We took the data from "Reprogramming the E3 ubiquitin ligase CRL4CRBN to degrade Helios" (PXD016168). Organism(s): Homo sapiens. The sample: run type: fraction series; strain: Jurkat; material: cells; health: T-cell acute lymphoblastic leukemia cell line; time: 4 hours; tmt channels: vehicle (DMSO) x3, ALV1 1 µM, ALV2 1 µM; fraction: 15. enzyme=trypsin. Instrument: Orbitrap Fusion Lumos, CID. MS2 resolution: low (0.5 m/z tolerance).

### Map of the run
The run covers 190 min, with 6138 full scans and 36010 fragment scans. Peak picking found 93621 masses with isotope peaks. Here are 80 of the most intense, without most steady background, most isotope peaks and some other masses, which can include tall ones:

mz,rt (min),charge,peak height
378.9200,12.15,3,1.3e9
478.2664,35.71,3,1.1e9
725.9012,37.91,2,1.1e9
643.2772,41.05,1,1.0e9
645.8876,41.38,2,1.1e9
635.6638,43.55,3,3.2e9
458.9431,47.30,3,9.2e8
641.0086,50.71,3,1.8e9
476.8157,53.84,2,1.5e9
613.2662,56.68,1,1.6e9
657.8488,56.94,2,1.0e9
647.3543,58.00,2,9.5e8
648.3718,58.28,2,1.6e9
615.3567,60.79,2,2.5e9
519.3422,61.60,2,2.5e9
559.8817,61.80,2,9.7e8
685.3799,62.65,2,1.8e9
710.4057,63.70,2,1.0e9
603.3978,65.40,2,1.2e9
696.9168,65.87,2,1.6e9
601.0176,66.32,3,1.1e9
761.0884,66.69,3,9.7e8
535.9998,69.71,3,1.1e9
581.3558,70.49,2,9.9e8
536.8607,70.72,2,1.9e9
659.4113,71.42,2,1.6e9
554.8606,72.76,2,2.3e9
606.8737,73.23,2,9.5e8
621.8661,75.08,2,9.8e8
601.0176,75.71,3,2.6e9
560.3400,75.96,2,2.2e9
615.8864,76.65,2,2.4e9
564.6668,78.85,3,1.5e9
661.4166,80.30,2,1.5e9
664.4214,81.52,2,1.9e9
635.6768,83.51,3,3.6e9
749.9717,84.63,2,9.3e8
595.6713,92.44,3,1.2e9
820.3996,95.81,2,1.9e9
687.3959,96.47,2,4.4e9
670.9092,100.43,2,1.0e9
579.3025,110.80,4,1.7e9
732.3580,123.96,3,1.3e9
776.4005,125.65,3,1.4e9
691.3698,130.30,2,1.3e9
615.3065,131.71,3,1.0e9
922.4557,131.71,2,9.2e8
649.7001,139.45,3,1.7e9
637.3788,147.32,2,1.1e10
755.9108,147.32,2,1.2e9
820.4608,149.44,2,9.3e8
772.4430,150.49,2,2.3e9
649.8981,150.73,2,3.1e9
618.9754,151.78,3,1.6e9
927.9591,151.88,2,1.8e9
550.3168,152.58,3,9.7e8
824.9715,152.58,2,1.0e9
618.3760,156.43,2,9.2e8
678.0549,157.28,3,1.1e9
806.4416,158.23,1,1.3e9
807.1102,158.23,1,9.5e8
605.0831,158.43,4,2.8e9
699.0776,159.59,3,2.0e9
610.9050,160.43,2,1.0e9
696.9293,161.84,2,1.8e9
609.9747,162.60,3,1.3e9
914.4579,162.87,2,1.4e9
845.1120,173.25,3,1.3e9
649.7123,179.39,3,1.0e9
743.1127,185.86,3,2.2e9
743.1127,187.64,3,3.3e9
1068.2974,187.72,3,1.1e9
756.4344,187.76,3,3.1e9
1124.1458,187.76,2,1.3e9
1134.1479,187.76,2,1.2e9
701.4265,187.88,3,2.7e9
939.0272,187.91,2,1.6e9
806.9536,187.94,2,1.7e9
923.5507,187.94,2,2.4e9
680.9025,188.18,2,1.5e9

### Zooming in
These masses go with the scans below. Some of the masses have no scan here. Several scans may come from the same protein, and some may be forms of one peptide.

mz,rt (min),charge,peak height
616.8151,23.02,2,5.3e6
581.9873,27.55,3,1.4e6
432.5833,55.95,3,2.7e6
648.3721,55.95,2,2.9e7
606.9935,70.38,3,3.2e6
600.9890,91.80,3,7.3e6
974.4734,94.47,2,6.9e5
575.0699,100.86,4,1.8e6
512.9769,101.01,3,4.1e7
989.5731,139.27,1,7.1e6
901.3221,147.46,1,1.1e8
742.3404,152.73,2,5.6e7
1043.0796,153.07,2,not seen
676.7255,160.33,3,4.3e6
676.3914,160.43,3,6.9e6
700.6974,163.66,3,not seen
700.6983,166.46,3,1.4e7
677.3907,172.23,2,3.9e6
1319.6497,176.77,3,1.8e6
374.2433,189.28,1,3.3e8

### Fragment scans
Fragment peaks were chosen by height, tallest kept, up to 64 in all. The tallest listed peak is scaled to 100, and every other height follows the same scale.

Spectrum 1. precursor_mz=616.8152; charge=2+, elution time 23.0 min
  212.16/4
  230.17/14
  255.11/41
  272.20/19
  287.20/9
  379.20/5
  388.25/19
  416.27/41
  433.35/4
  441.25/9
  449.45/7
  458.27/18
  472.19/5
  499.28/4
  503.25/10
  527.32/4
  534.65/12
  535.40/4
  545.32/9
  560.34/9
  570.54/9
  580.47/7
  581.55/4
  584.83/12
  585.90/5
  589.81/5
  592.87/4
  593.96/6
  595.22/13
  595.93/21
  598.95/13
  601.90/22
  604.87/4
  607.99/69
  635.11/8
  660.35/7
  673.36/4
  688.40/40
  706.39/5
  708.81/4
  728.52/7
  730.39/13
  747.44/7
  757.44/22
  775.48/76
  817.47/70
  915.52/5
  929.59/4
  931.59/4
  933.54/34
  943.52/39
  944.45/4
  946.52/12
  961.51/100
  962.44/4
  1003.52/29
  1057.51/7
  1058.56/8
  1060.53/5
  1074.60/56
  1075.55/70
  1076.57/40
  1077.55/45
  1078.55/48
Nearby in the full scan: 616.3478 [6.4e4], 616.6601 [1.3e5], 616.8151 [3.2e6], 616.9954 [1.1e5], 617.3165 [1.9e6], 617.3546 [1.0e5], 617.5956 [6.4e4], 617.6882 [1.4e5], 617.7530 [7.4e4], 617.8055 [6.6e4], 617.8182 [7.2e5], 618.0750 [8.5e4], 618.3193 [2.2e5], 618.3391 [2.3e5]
Annotation:
mz,ion
272.20,y2
458.27,y3
545.32,y4
673.36,y5
730.39,y6
817.47,y7
946.52,y8
287.20,b1
416.27,b2
503.25,b3
560.34,b4
688.40,b5
775.48,b6
961.51,b7
1058.56,b8
441.25,y3-17
527.32,y4-18
757.44,b6-18
943.52,b7-18
388.25,a2
660.35,a5
747.44,a6
607.99,p-18^2+
962.44,b7 isotope
Possible peptides:
1. [TMT6plex]-GESGQSWPR, probability 99%

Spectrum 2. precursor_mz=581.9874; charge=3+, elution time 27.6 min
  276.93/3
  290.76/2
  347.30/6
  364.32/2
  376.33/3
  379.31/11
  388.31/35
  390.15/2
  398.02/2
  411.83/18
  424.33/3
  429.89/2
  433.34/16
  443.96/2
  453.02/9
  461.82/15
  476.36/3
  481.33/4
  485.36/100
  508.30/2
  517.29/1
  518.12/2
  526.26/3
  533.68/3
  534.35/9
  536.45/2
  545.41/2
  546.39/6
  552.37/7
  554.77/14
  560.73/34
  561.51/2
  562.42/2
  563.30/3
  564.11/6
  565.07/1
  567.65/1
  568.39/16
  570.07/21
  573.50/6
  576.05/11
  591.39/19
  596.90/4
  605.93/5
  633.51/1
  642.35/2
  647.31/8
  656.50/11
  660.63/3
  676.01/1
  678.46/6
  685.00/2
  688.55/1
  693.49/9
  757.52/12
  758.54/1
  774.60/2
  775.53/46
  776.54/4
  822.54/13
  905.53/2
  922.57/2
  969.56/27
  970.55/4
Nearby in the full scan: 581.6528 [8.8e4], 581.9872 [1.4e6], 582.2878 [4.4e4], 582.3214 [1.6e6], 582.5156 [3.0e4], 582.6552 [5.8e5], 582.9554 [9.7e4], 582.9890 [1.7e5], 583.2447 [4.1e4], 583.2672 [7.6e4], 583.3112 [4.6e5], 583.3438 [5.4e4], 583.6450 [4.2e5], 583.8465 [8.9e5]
Annotation:
mz,ion
376.33,y1
433.34,y2
534.35,y3
591.39,y4
678.46,y5
775.53,y6
388.31,y6^2+
922.57,y7
461.82,y7^2+
526.26,y8^2+
424.33,b2
481.33,b3
290.76,b4^2+
693.49,b5
347.30,b5^2+
822.54,b6
411.83,b6^2+
969.56,b7
485.36,b7^2+
605.93,b10^2+
656.50,b11^2+
685.00,b12^2+
573.50,y4-18
757.52,y6-18
379.31,y6-18^2+
453.02,y7-18^2+
476.36,b7-18^2+
568.39,b9-18^2+
596.90,b10-18^2+
647.31,b11-18^2+
552.37,a4
576.05,p-18^3+
758.54,y6-18 isotope
776.54,y6 isotope
970.55,b7 isotope
Possible peptides:
1. [TMT6plex]-GHGVLEM[Oxidation]PSGTGK[TMT6plex], probability 99%

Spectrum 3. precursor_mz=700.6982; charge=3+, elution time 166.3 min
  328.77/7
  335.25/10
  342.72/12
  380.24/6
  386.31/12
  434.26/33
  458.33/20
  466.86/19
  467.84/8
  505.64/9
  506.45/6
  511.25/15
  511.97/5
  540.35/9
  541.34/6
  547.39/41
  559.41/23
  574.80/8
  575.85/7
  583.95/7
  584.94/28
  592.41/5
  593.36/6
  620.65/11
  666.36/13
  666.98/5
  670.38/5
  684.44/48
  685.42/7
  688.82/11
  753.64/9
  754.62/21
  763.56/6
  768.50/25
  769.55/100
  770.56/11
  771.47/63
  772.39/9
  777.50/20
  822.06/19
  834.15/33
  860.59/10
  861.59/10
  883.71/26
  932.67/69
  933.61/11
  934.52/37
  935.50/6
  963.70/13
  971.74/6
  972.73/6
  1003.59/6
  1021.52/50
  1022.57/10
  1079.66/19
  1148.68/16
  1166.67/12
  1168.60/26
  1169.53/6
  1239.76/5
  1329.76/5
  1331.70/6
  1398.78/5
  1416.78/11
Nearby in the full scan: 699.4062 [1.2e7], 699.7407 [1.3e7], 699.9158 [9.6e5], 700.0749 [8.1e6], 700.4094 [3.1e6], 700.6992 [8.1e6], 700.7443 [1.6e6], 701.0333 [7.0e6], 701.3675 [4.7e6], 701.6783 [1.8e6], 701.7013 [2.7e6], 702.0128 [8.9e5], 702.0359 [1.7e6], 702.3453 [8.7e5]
Annotation:
mz,ion
335.25,y2
434.26,y3
547.39,y4
684.44,y5
342.72,y5^2+
771.47,y6
386.31,y6^2+
934.52,y7
1021.52,y8
511.25,y8^2+
1168.60,y9
584.94,y9^2+
1331.70,y10
822.06,y13^2+
458.33,b2
559.41,b3
328.77,b4^2+
769.55,b5
932.67,b6
466.86,b6^2+
1079.66,b7
540.35,b7^2+
1166.67,b8
583.95,b8^2+
1329.76,b9
1416.78,b10
777.50,b11^2+
834.15,b12^2+
883.71,b13^2+
963.70,b14^2+
1003.59,y8-18
1148.68,b8-18
574.80,b8-18^2+
1398.78,b10-18
768.50,b11-18^2+
666.36,y10^2+ or y5-18
685.42,y5 isotope
770.56,b5 isotope
772.39,y6 isotope
933.61,b6 isotope
935.50,y7 isotope
1022.57,y8 isotope
1169.53,y9 isotope
Possible peptides:
1. [TMT6plex]-LDTPLYFSYSHLVC[Carbamidomethyl]R, probability 99%

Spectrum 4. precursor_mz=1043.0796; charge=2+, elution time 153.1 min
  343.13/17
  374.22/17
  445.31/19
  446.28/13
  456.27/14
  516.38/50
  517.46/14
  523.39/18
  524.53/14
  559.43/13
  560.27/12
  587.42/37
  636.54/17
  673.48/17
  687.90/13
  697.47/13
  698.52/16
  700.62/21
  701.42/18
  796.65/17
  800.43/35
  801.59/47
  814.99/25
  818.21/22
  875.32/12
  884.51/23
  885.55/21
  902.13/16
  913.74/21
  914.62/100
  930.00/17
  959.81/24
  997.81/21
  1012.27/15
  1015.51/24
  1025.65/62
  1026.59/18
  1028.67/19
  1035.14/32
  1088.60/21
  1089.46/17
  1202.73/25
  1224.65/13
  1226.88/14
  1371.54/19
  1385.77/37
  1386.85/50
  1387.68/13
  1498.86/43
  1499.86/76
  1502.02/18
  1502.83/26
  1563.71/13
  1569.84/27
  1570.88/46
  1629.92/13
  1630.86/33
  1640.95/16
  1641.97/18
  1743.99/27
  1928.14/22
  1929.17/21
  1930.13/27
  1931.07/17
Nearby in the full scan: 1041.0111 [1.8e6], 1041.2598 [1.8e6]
Annotation:
mz,ion
343.13,y3
456.27,y4
697.47,y6
796.65,y7
1385.77,y12
1498.86,y13
1569.84,y14
1640.95,y15
374.22,b2
445.31,b3
516.38,b4
587.42,b5
700.62,b6
1202.73,b10
1629.92,b14
559.43,a5
517.46,b4 isotope
1641.97,y15 isotope
Possible peptides:
1. [TMT6plex]-GSAAALC[Carbamidomethyl]NN[Deamidated]LSVLQLPAR, probability 45%
2. [TMT6plex]-GSAAALC[Carbamidomethyl]NNLSVLQ[Deamidated]LPAR, probability 25%
3. [TMT6plex]-GSAAALC[Carbamidomethyl]N[Deamidated]NLSVLQLPAR, probability 15%

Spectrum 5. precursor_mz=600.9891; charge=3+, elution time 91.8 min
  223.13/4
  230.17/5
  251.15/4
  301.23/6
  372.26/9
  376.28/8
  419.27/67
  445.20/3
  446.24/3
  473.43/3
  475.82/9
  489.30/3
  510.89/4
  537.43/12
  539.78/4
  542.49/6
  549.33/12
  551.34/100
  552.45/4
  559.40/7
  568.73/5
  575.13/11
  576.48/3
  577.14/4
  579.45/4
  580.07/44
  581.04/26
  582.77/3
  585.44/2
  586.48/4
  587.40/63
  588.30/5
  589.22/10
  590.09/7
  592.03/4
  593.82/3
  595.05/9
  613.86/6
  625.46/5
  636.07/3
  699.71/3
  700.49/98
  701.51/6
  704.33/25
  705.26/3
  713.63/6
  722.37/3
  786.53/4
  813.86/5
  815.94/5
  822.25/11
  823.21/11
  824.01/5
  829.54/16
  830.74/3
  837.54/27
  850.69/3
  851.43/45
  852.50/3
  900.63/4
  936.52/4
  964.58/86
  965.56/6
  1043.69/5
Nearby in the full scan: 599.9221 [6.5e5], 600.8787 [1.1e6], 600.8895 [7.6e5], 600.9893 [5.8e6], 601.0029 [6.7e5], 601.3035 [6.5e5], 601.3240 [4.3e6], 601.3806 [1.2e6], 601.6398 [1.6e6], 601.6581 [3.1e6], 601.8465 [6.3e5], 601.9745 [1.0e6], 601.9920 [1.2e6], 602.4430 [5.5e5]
Annotation:
mz,ion
376.28,y1
473.43,y2
587.40,y3
700.49,y4
837.54,y5
419.27,y5^2+
475.82,y6^2+
549.33,y7^2+
613.86,y8^2+
446.24,b2
704.33,b4
851.43,b5
964.58,b6
551.34,b7^2+
595.05,p-18^3+
588.30,y3 isotope
701.51,y4 isotope
705.26,b4 isotope
852.50,b5 isotope
965.56,b6 isotope
Possible peptides:
1. [TMT6plex]-SEEEFIHINN[Ammonia-loss]K[TMT6plex], probability 45%
2. [TMT6plex]-SEEEFIHIN[Ammonia-loss]NK[TMT6plex], probability 30%

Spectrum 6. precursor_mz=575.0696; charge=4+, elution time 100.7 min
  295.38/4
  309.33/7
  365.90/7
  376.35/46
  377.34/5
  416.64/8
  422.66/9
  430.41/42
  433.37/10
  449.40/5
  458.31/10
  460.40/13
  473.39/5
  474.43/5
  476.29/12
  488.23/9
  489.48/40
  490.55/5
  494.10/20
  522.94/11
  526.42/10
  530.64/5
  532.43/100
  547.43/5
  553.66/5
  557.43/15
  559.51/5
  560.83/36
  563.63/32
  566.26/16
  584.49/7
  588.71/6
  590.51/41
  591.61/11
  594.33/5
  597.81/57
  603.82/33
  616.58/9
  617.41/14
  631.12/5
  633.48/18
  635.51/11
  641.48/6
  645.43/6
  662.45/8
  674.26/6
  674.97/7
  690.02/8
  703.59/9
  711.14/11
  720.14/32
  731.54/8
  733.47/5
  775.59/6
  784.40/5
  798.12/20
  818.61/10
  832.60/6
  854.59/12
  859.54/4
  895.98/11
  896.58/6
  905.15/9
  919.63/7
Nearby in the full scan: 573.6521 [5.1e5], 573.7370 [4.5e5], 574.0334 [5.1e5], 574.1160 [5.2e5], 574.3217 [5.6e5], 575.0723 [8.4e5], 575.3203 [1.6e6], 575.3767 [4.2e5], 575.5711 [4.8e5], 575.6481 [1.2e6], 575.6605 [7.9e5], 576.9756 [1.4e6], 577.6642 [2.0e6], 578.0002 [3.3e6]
Annotation:
mz,ion
376.35,y1
489.48,y2
590.51,y3
703.59,y4
818.61,y5
919.63,y6
720.14,y11^2+
617.41,b3
859.54,b5
430.41,b5^2+
633.48,b9^2+
690.02,b10^2+
494.10,b11^3+
798.12,b12^2+
532.43,b12^3+
854.59,b13^2+
905.15,b14^2+
603.82,b14^3+
711.14,y11-18^2+
895.98,b14-18^2+
460.40,y6^2+ or b10^3+
377.34,y1 isotope
490.55,y2 isotope
591.61,y3 isotope
Possible peptides:
1. [TMT6plex]-YSHLQ[Deamidated]PGDHLTDITLK[TMT6plex], probability 95%

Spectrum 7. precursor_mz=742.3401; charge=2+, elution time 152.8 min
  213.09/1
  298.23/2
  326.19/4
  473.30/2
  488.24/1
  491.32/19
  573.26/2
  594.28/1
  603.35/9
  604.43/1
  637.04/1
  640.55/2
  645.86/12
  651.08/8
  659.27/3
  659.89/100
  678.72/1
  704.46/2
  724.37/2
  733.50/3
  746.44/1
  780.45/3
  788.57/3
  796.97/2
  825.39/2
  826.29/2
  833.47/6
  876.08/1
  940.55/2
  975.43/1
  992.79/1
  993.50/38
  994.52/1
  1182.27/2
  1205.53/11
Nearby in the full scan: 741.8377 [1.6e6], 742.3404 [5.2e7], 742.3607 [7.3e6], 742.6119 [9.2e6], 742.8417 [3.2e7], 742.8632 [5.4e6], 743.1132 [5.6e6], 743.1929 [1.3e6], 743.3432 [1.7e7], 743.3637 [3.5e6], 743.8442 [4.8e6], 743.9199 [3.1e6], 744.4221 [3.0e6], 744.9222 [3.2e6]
Annotation:
mz,ion
491.32,y4
659.27,b3
746.44,b4
833.47,b5
993.50,b6
1205.53,b8
975.43,b6-18
733.50,p-18^2+
994.52,b6 isotope
Possible peptides:
1. [TMT6plex]-QDWSSC[Carbamidomethyl]PDIF, probability 99%

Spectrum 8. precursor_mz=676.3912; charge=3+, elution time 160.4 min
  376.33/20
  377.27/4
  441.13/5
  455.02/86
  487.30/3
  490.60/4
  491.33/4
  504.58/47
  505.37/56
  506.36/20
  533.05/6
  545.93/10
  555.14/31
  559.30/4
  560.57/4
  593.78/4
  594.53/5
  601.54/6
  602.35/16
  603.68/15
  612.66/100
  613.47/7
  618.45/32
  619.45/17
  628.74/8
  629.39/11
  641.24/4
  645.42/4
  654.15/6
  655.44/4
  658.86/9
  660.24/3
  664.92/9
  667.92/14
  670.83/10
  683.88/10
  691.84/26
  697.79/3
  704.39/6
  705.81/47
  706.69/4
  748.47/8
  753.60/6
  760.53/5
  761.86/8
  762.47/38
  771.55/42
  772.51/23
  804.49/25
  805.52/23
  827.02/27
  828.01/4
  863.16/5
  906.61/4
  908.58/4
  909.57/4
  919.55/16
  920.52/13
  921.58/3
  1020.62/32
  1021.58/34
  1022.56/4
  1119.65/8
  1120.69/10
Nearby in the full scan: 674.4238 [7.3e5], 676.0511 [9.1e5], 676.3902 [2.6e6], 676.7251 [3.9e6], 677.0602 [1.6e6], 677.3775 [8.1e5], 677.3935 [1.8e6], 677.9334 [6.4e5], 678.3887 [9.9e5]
Annotation:
mz,ion
376.33,y1
505.37,y2
618.45,y3
804.49,y4
919.55,y5
1020.62,y6
1119.65,y7
560.57,y7^2+
559.30,b3
771.55,b5
908.58,b6
455.02,b6^2+
504.58,b7^2+
555.14,b8^2+
612.66,b9^2+
705.81,b10^2+
487.30,y2-18
545.93,b8-18^2+
603.68,b9-18^2+
670.83,p-18^3+
377.27,y1 isotope
506.36,y2 isotope
619.45,y3 isotope
772.51,b5 isotope
Possible peptides:
1. [TMT6plex]-EVTLVHVTDWIEK[TMT6plex], probability 99%

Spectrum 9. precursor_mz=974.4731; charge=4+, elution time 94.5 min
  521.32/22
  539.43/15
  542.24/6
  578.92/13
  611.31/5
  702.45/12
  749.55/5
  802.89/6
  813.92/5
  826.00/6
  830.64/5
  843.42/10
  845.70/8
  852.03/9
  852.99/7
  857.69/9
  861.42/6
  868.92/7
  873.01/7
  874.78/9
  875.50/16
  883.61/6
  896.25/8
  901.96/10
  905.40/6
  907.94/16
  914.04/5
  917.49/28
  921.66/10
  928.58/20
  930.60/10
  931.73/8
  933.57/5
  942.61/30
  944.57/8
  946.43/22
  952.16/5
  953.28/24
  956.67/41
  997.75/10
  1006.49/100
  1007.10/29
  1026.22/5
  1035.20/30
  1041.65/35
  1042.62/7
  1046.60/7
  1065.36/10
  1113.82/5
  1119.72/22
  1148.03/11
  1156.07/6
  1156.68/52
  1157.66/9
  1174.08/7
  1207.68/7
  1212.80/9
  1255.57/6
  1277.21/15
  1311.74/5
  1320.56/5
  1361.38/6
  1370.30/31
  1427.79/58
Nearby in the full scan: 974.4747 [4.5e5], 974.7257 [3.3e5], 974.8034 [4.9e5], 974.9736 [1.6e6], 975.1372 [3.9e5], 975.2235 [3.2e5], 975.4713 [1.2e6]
Annotation:
mz,ion
539.43,y2
702.45,y3
830.64,y4
944.57,y5
1041.65,y6
1156.68,y7
578.92,y7^2+
914.04,y13^2+
942.61,y14^2+
930.60,b7
813.92,b14^2+
928.58,b16^2+
1006.49,b18^2+
1035.20,b19^2+
1148.03,b21^2+
1212.80,b22^2+
1277.21,b23^2+
1370.30,b25^2+
1427.79,b26^2+
997.75,b18-18^2+
1026.22,b19-18^2+
1311.74,b24-18^2+
521.32,y6^2+ or y2-18
931.73,b7 isotope
1042.62,y6 isotope
1157.66,y7 isotope
Possible peptides:
1. [TMT6plex]-Q[Deamidated]LSQATAAATNHTTDNGVGPEEESVDPNQYYK[TMT6plex], probability 75%
2. [TMT6plex]-QLSQATAAATNHTTDN[Deamidated]GVGPEEESVDPNQYYK[TMT6plex], probability 10%
3. [TMT6plex]-QLSQ[Deamidated]ATAAATNHTTDNGVGPEEESVDPNQYYK[TMT6plex], probability 5%
4. [TMT6plex]-QLSQATAAATN[Deamidated]HTTDNGVGPEEESVDPNQYYK[TMT6plex], probability 5%

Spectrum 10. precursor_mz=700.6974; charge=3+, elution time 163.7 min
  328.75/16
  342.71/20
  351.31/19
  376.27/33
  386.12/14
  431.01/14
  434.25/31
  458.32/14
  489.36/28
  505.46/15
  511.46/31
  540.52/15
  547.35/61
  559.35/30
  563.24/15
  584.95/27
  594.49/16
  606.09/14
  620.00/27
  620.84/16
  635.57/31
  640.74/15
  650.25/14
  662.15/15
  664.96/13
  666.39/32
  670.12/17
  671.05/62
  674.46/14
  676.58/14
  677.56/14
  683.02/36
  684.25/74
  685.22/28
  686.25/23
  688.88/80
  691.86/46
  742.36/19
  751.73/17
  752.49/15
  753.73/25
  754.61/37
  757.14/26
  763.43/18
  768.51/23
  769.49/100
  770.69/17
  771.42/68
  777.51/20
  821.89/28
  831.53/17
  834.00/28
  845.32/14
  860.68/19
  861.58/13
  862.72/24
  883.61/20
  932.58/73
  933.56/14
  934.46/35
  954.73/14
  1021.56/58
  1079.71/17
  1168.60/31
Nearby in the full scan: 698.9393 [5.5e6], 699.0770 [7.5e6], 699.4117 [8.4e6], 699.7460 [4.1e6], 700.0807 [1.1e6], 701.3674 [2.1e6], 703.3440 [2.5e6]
The same precursor as scan 3, but 3 min earlier. Recurring here: scan 3's y5^2+, y6, y7, y8, y8^2+, y9, y9^2+ and y13^2+.
Annotation:
mz,ion
434.25,y3
547.35,y4
684.25,y5
342.71,y5^2+
771.42,y6
934.46,y7
1021.56,y8
511.46,y8^2+
1168.60,y9
584.95,y9^2+
821.89,y13^2+
458.32,b2
559.35,b3
769.49,b5
932.58,b6
1079.71,b7
540.52,b7^2+
777.51,b11^2+
834.00,b12^2+
883.61,b13^2+
768.51,b11-18^2+
954.73,b14-18^2+
666.39,y10^2+ or y5-18
685.22,y5 isotope
933.56,b6 isotope
Possible peptides:
1. [TMT6plex]-LDTPLYFSYSHLVC[Carbamidomethyl]R, probability 99%

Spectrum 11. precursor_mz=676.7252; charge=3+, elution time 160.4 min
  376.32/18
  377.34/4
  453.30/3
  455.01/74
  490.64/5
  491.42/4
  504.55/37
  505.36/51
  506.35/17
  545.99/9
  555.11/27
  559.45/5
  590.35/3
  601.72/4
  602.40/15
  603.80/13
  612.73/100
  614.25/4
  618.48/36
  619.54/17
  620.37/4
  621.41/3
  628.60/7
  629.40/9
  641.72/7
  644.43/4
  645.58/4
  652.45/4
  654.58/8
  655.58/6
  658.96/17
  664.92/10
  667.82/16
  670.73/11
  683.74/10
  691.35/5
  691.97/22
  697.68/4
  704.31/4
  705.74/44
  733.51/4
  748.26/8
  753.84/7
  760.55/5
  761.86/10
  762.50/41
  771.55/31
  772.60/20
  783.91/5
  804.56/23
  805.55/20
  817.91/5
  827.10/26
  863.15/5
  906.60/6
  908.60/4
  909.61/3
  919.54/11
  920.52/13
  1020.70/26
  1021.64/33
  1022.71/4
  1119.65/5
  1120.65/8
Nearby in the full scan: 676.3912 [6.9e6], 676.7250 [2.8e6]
Annotation:
mz,ion
376.32,y1
505.36,y2
618.48,y3
804.56,y4
919.54,y5
1020.70,y6
1119.65,y7
559.45,b3
771.55,b5
908.60,b6
455.01,b6^2+
504.55,b7^2+
555.11,b8^2+
612.73,b9^2+
705.74,b10^2+
761.86,b11^2+
545.99,b8-18^2+
644.43,a4
670.73,p-18^3+
377.34,y1 isotope
506.35,y2 isotope
619.54,y3 isotope
Possible peptides:
1. [TMT6plex]-EVTLVHVTDWIEK[TMT6plex] selected as M+1, probability 99%

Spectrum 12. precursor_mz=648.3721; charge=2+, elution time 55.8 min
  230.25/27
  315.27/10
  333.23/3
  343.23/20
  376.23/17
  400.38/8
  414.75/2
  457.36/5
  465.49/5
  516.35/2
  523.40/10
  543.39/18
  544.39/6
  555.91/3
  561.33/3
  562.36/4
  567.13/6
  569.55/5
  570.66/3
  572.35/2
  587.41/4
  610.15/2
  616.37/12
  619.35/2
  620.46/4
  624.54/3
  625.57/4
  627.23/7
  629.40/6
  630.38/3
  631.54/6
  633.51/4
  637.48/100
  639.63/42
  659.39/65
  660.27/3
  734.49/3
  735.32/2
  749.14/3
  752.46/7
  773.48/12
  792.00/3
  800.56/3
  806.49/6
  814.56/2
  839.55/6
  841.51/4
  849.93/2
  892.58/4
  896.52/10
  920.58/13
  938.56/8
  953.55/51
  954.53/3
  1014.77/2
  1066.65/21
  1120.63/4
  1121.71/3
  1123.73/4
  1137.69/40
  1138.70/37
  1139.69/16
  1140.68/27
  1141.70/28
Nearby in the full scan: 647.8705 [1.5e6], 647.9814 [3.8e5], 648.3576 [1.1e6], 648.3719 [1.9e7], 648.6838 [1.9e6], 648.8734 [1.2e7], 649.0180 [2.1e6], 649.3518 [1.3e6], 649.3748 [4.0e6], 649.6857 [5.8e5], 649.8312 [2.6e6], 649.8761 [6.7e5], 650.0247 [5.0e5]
Annotation:
mz,ion
376.23,y1
523.40,y2
637.48,y3
752.46,y4
839.55,y5
896.52,y6
953.55,y7
343.23,b1
400.38,b2
457.36,b3
544.39,b4
659.39,b5
773.48,b6
920.58,b7
619.35,y3-18
620.46,y3-17
734.49,y4-18
315.27,a1
516.35,a4
639.63,p-18^2+
660.27,b5 isotope
954.53,y7 isotope
Possible peptides:
1. [TMT6plex]-LGGSDNFK[TMT6plex], probability 99%

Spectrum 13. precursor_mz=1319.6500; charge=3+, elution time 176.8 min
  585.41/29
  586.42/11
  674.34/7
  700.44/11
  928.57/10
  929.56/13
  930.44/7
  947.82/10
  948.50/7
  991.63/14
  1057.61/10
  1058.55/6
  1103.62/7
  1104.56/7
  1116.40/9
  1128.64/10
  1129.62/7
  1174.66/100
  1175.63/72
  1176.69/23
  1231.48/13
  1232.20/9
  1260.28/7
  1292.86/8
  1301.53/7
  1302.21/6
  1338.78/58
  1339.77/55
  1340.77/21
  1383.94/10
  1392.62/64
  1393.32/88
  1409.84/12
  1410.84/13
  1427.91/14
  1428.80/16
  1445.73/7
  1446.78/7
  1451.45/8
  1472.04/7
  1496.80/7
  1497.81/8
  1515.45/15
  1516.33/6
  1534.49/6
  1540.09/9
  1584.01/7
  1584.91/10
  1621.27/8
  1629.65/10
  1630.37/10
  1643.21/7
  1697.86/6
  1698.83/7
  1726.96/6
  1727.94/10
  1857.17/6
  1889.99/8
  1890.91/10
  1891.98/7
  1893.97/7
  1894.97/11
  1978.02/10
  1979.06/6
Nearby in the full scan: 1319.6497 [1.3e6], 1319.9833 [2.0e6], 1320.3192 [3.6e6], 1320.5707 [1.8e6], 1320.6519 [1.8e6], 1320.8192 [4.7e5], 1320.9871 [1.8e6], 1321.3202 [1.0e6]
Annotation:
mz,ion
585.41,y5
700.44,y6
928.57,y8
1057.61,y9
1128.64,y10
1338.78,y12
1409.84,y13
1496.80,y14
1584.01,y15
1697.86,y16
1893.97,y18
947.82,y18^2+
1116.40,y21^2+
1392.62,y27^2+
1427.91,y28^2+
674.34,b4
929.56,b7
1103.62,b9
1174.66,b10
1726.96,b16
1889.99,b17
1231.48,b23^2+
1515.45,b29^2+
1629.65,b31^2+
1584.91,y32-18^2+
586.42,y5 isotope
930.44,b7 isotope
1058.55,y9 isotope
1129.62,y10 isotope
1175.63,b10 isotope
1339.77,y12 isotope
1410.84,y13 isotope
1890.91,b17 isotope
Possible peptides:
1. [TMT6plex]-AEPM[Oxidation]PSASSAPPASSLYSSPVNSSAPLAEDIDPELAR, probability 90%

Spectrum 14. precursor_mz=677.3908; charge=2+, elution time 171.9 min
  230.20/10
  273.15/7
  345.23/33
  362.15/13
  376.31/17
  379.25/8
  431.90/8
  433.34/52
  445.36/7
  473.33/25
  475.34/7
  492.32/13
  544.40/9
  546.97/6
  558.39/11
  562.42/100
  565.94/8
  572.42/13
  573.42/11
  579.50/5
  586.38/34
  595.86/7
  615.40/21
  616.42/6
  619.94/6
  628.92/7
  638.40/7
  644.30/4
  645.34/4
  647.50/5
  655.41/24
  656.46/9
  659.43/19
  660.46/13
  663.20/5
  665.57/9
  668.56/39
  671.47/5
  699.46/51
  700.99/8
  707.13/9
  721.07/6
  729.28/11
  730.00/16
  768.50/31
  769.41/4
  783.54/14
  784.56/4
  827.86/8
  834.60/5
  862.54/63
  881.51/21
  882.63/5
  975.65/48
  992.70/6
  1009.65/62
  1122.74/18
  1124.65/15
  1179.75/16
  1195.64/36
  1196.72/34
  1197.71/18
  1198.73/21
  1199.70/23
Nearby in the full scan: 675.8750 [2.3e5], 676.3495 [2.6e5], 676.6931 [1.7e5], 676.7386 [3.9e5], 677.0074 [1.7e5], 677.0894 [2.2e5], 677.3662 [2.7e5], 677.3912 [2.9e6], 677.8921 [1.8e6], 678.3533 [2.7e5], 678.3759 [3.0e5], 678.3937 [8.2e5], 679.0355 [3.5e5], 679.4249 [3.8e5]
Annotation:
mz,ion
379.25,y3
492.32,y4
655.41,y5
768.50,y6
881.51,y7
1009.65,y8
345.23,b1
473.33,b2
586.38,b3
699.46,b4
862.54,b5
975.65,b6
1122.74,b7
1179.75,b8
362.15,y3-17
475.34,y4-17
638.40,y5-17
992.70,y8-17
445.36,a2
558.39,a3
671.47,a4
834.60,a5
668.56,p-18^2+
656.46,y5 isotope
769.41,y6 isotope
882.63,y7 isotope
Possible peptides:
1. [TMT6plex]-DQILYLFGR, probability 99%

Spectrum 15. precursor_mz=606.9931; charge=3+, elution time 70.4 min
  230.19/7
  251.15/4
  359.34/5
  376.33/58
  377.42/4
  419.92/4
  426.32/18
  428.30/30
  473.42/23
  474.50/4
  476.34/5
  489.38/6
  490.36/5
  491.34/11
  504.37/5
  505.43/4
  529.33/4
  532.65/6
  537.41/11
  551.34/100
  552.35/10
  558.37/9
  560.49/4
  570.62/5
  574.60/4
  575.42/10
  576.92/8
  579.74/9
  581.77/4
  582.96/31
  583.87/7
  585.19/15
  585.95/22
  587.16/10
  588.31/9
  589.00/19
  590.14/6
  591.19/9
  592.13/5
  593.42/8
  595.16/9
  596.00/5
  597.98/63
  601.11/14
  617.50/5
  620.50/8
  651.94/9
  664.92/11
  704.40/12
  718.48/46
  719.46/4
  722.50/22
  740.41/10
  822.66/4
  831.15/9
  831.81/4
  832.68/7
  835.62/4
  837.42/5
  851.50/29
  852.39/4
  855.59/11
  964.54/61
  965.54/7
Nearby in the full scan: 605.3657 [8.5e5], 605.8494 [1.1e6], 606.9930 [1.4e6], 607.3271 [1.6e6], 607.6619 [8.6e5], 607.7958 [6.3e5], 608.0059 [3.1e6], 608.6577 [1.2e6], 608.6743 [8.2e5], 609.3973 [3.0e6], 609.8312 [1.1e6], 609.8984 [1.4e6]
Annotation:
mz,ion
376.33,y1
491.34,y2
718.48,y4
855.59,y5
558.37,y7^2+
575.42,b3
704.40,b4
851.50,b5
426.32,b5^2+
964.54,b6
551.34,b7^2+
664.92,b9^2+
722.50,b10^2+
359.34,y1-17
473.42,y2-18
428.30,y5^2+ or b2-18
601.11,p-18^3+
377.42,y1 isotope
474.50,y2-18 isotope
719.46,y4 isotope
852.39,b5 isotope
965.54,b6 isotope
Possible peptides:
1. [TMT6plex]-SEEEFIHINN[Deamidated]K[TMT6plex], probability 90%
2. [TMT6plex]-SEEEFIHIN[Deamidated]NK[TMT6plex], probability 10%

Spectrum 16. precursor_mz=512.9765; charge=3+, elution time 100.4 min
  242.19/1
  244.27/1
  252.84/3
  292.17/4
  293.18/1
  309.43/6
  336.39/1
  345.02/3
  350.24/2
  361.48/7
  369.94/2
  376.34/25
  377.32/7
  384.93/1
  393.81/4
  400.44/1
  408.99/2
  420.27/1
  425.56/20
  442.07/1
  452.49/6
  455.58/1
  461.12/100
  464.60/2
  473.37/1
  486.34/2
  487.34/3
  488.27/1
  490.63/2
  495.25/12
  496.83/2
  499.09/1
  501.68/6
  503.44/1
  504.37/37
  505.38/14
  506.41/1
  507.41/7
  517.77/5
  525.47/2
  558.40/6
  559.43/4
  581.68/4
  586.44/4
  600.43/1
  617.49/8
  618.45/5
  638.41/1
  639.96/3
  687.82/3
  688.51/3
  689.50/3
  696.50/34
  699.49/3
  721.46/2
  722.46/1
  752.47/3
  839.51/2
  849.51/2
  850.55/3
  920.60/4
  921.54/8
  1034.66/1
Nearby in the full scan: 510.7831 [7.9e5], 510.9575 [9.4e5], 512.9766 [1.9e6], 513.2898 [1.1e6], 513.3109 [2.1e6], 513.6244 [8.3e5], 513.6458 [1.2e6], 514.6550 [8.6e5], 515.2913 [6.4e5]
Annotation:
mz,ion
376.34,y1
504.37,y2
252.84,y2^2+
617.49,y3
309.43,y3^2+
688.51,y4
408.99,y5^2+
558.40,b4
721.46,b5
361.48,b5^2+
849.51,b6
425.56,b6^2+
920.60,b7
461.12,b7^2+
487.34,y2-17
377.32,y1 isotope
488.27,y2-17 isotope
505.38,y2 isotope
Possible peptides:
1. [TMT6plex]-ASAVYQALQK[TMT6plex], probability 99%

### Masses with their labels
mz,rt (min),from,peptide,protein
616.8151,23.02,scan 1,[TMT6plex]-GESGQSWPR,PTGES3
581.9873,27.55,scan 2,[TMT6plex]-GHGVLEM[Oxidation]PSGTGK[TMT6plex],ERCC2
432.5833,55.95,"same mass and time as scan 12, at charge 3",[TMT6plex]-LGGSDNFK[TMT6plex],PTGES3
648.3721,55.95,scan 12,[TMT6plex]-LGGSDNFK[TMT6plex],PTGES3
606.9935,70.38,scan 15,[TMT6plex]-SEEEFIHINN[Deamidated]K[TMT6plex] (site uncertain),KARS1
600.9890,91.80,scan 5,[TMT6plex]-SEEEFIHINN[Ammonia-loss]K[TMT6plex] (only a guess),"KARS1, if the peptide is right"
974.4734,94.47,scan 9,[TMT6plex]-Q[Deamidated]LSQATAAATNHTTDNGVGPEEESVDPNQYYK[TMT6plex] (site uncertain),KARS1
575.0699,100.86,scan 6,[TMT6plex]-YSHLQ[Deamidated]PGDHLTDITLK[TMT6plex],KARS1
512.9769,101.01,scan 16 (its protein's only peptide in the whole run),[TMT6plex]-ASAVYQALQK[TMT6plex],LYPLAL1 (rests on one peptide)
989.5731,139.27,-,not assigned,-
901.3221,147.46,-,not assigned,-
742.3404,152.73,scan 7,[TMT6plex]-QDWSSC[Carbamidomethyl]PDIF,OSBP
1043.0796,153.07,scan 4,[TMT6plex]-GSAAALC[Carbamidomethyl]NN[Deamidated]LSVLQLPAR (uncertain),WDR54
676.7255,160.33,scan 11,[TMT6plex]-EVTLVHVTDWIEK[TMT6plex] selected as M+1,TEX2
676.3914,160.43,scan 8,[TMT6plex]-EVTLVHVTDWIEK[TMT6plex],TEX2
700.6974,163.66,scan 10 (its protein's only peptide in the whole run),[TMT6plex]-LDTPLYFSYSHLVC[Carbamidomethyl]R,P3H1 (rests on one peptide)
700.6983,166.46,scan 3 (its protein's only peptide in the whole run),[TMT6plex]-LDTPLYFSYSHLVC[Carbamidomethyl]R,P3H1 (rests on one peptide)
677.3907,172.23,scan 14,[TMT6plex]-DQILYLFGR,TEX2
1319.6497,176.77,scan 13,[TMT6plex]-AEPM[Oxidation]PSASSAPPASSLYSSPVNSSAPLAEDIDPELAR,HGS
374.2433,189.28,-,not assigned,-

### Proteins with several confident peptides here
- Scans 1 and 12: 2 peptides of Prostaglandin E synthase 3 (PTGES3, Q15185). These scans cover residues 41-48 and 80-88 of its 160 residues.
- Scans 6, 9 and 15: 3 peptides of Lysine--tRNA ligase (KARS1, Q15046). These scans cover residues 47-78, 112-127 and 165-175 of its 597 residues. Scan 5 may belong here too.
- Scans 8, 11 and 14: 2 peptides of Testis-expressed protein 2 (TEX2, Q8IWB9). These scans cover residues 684-692 and 1068-1080 of its 1127 residues.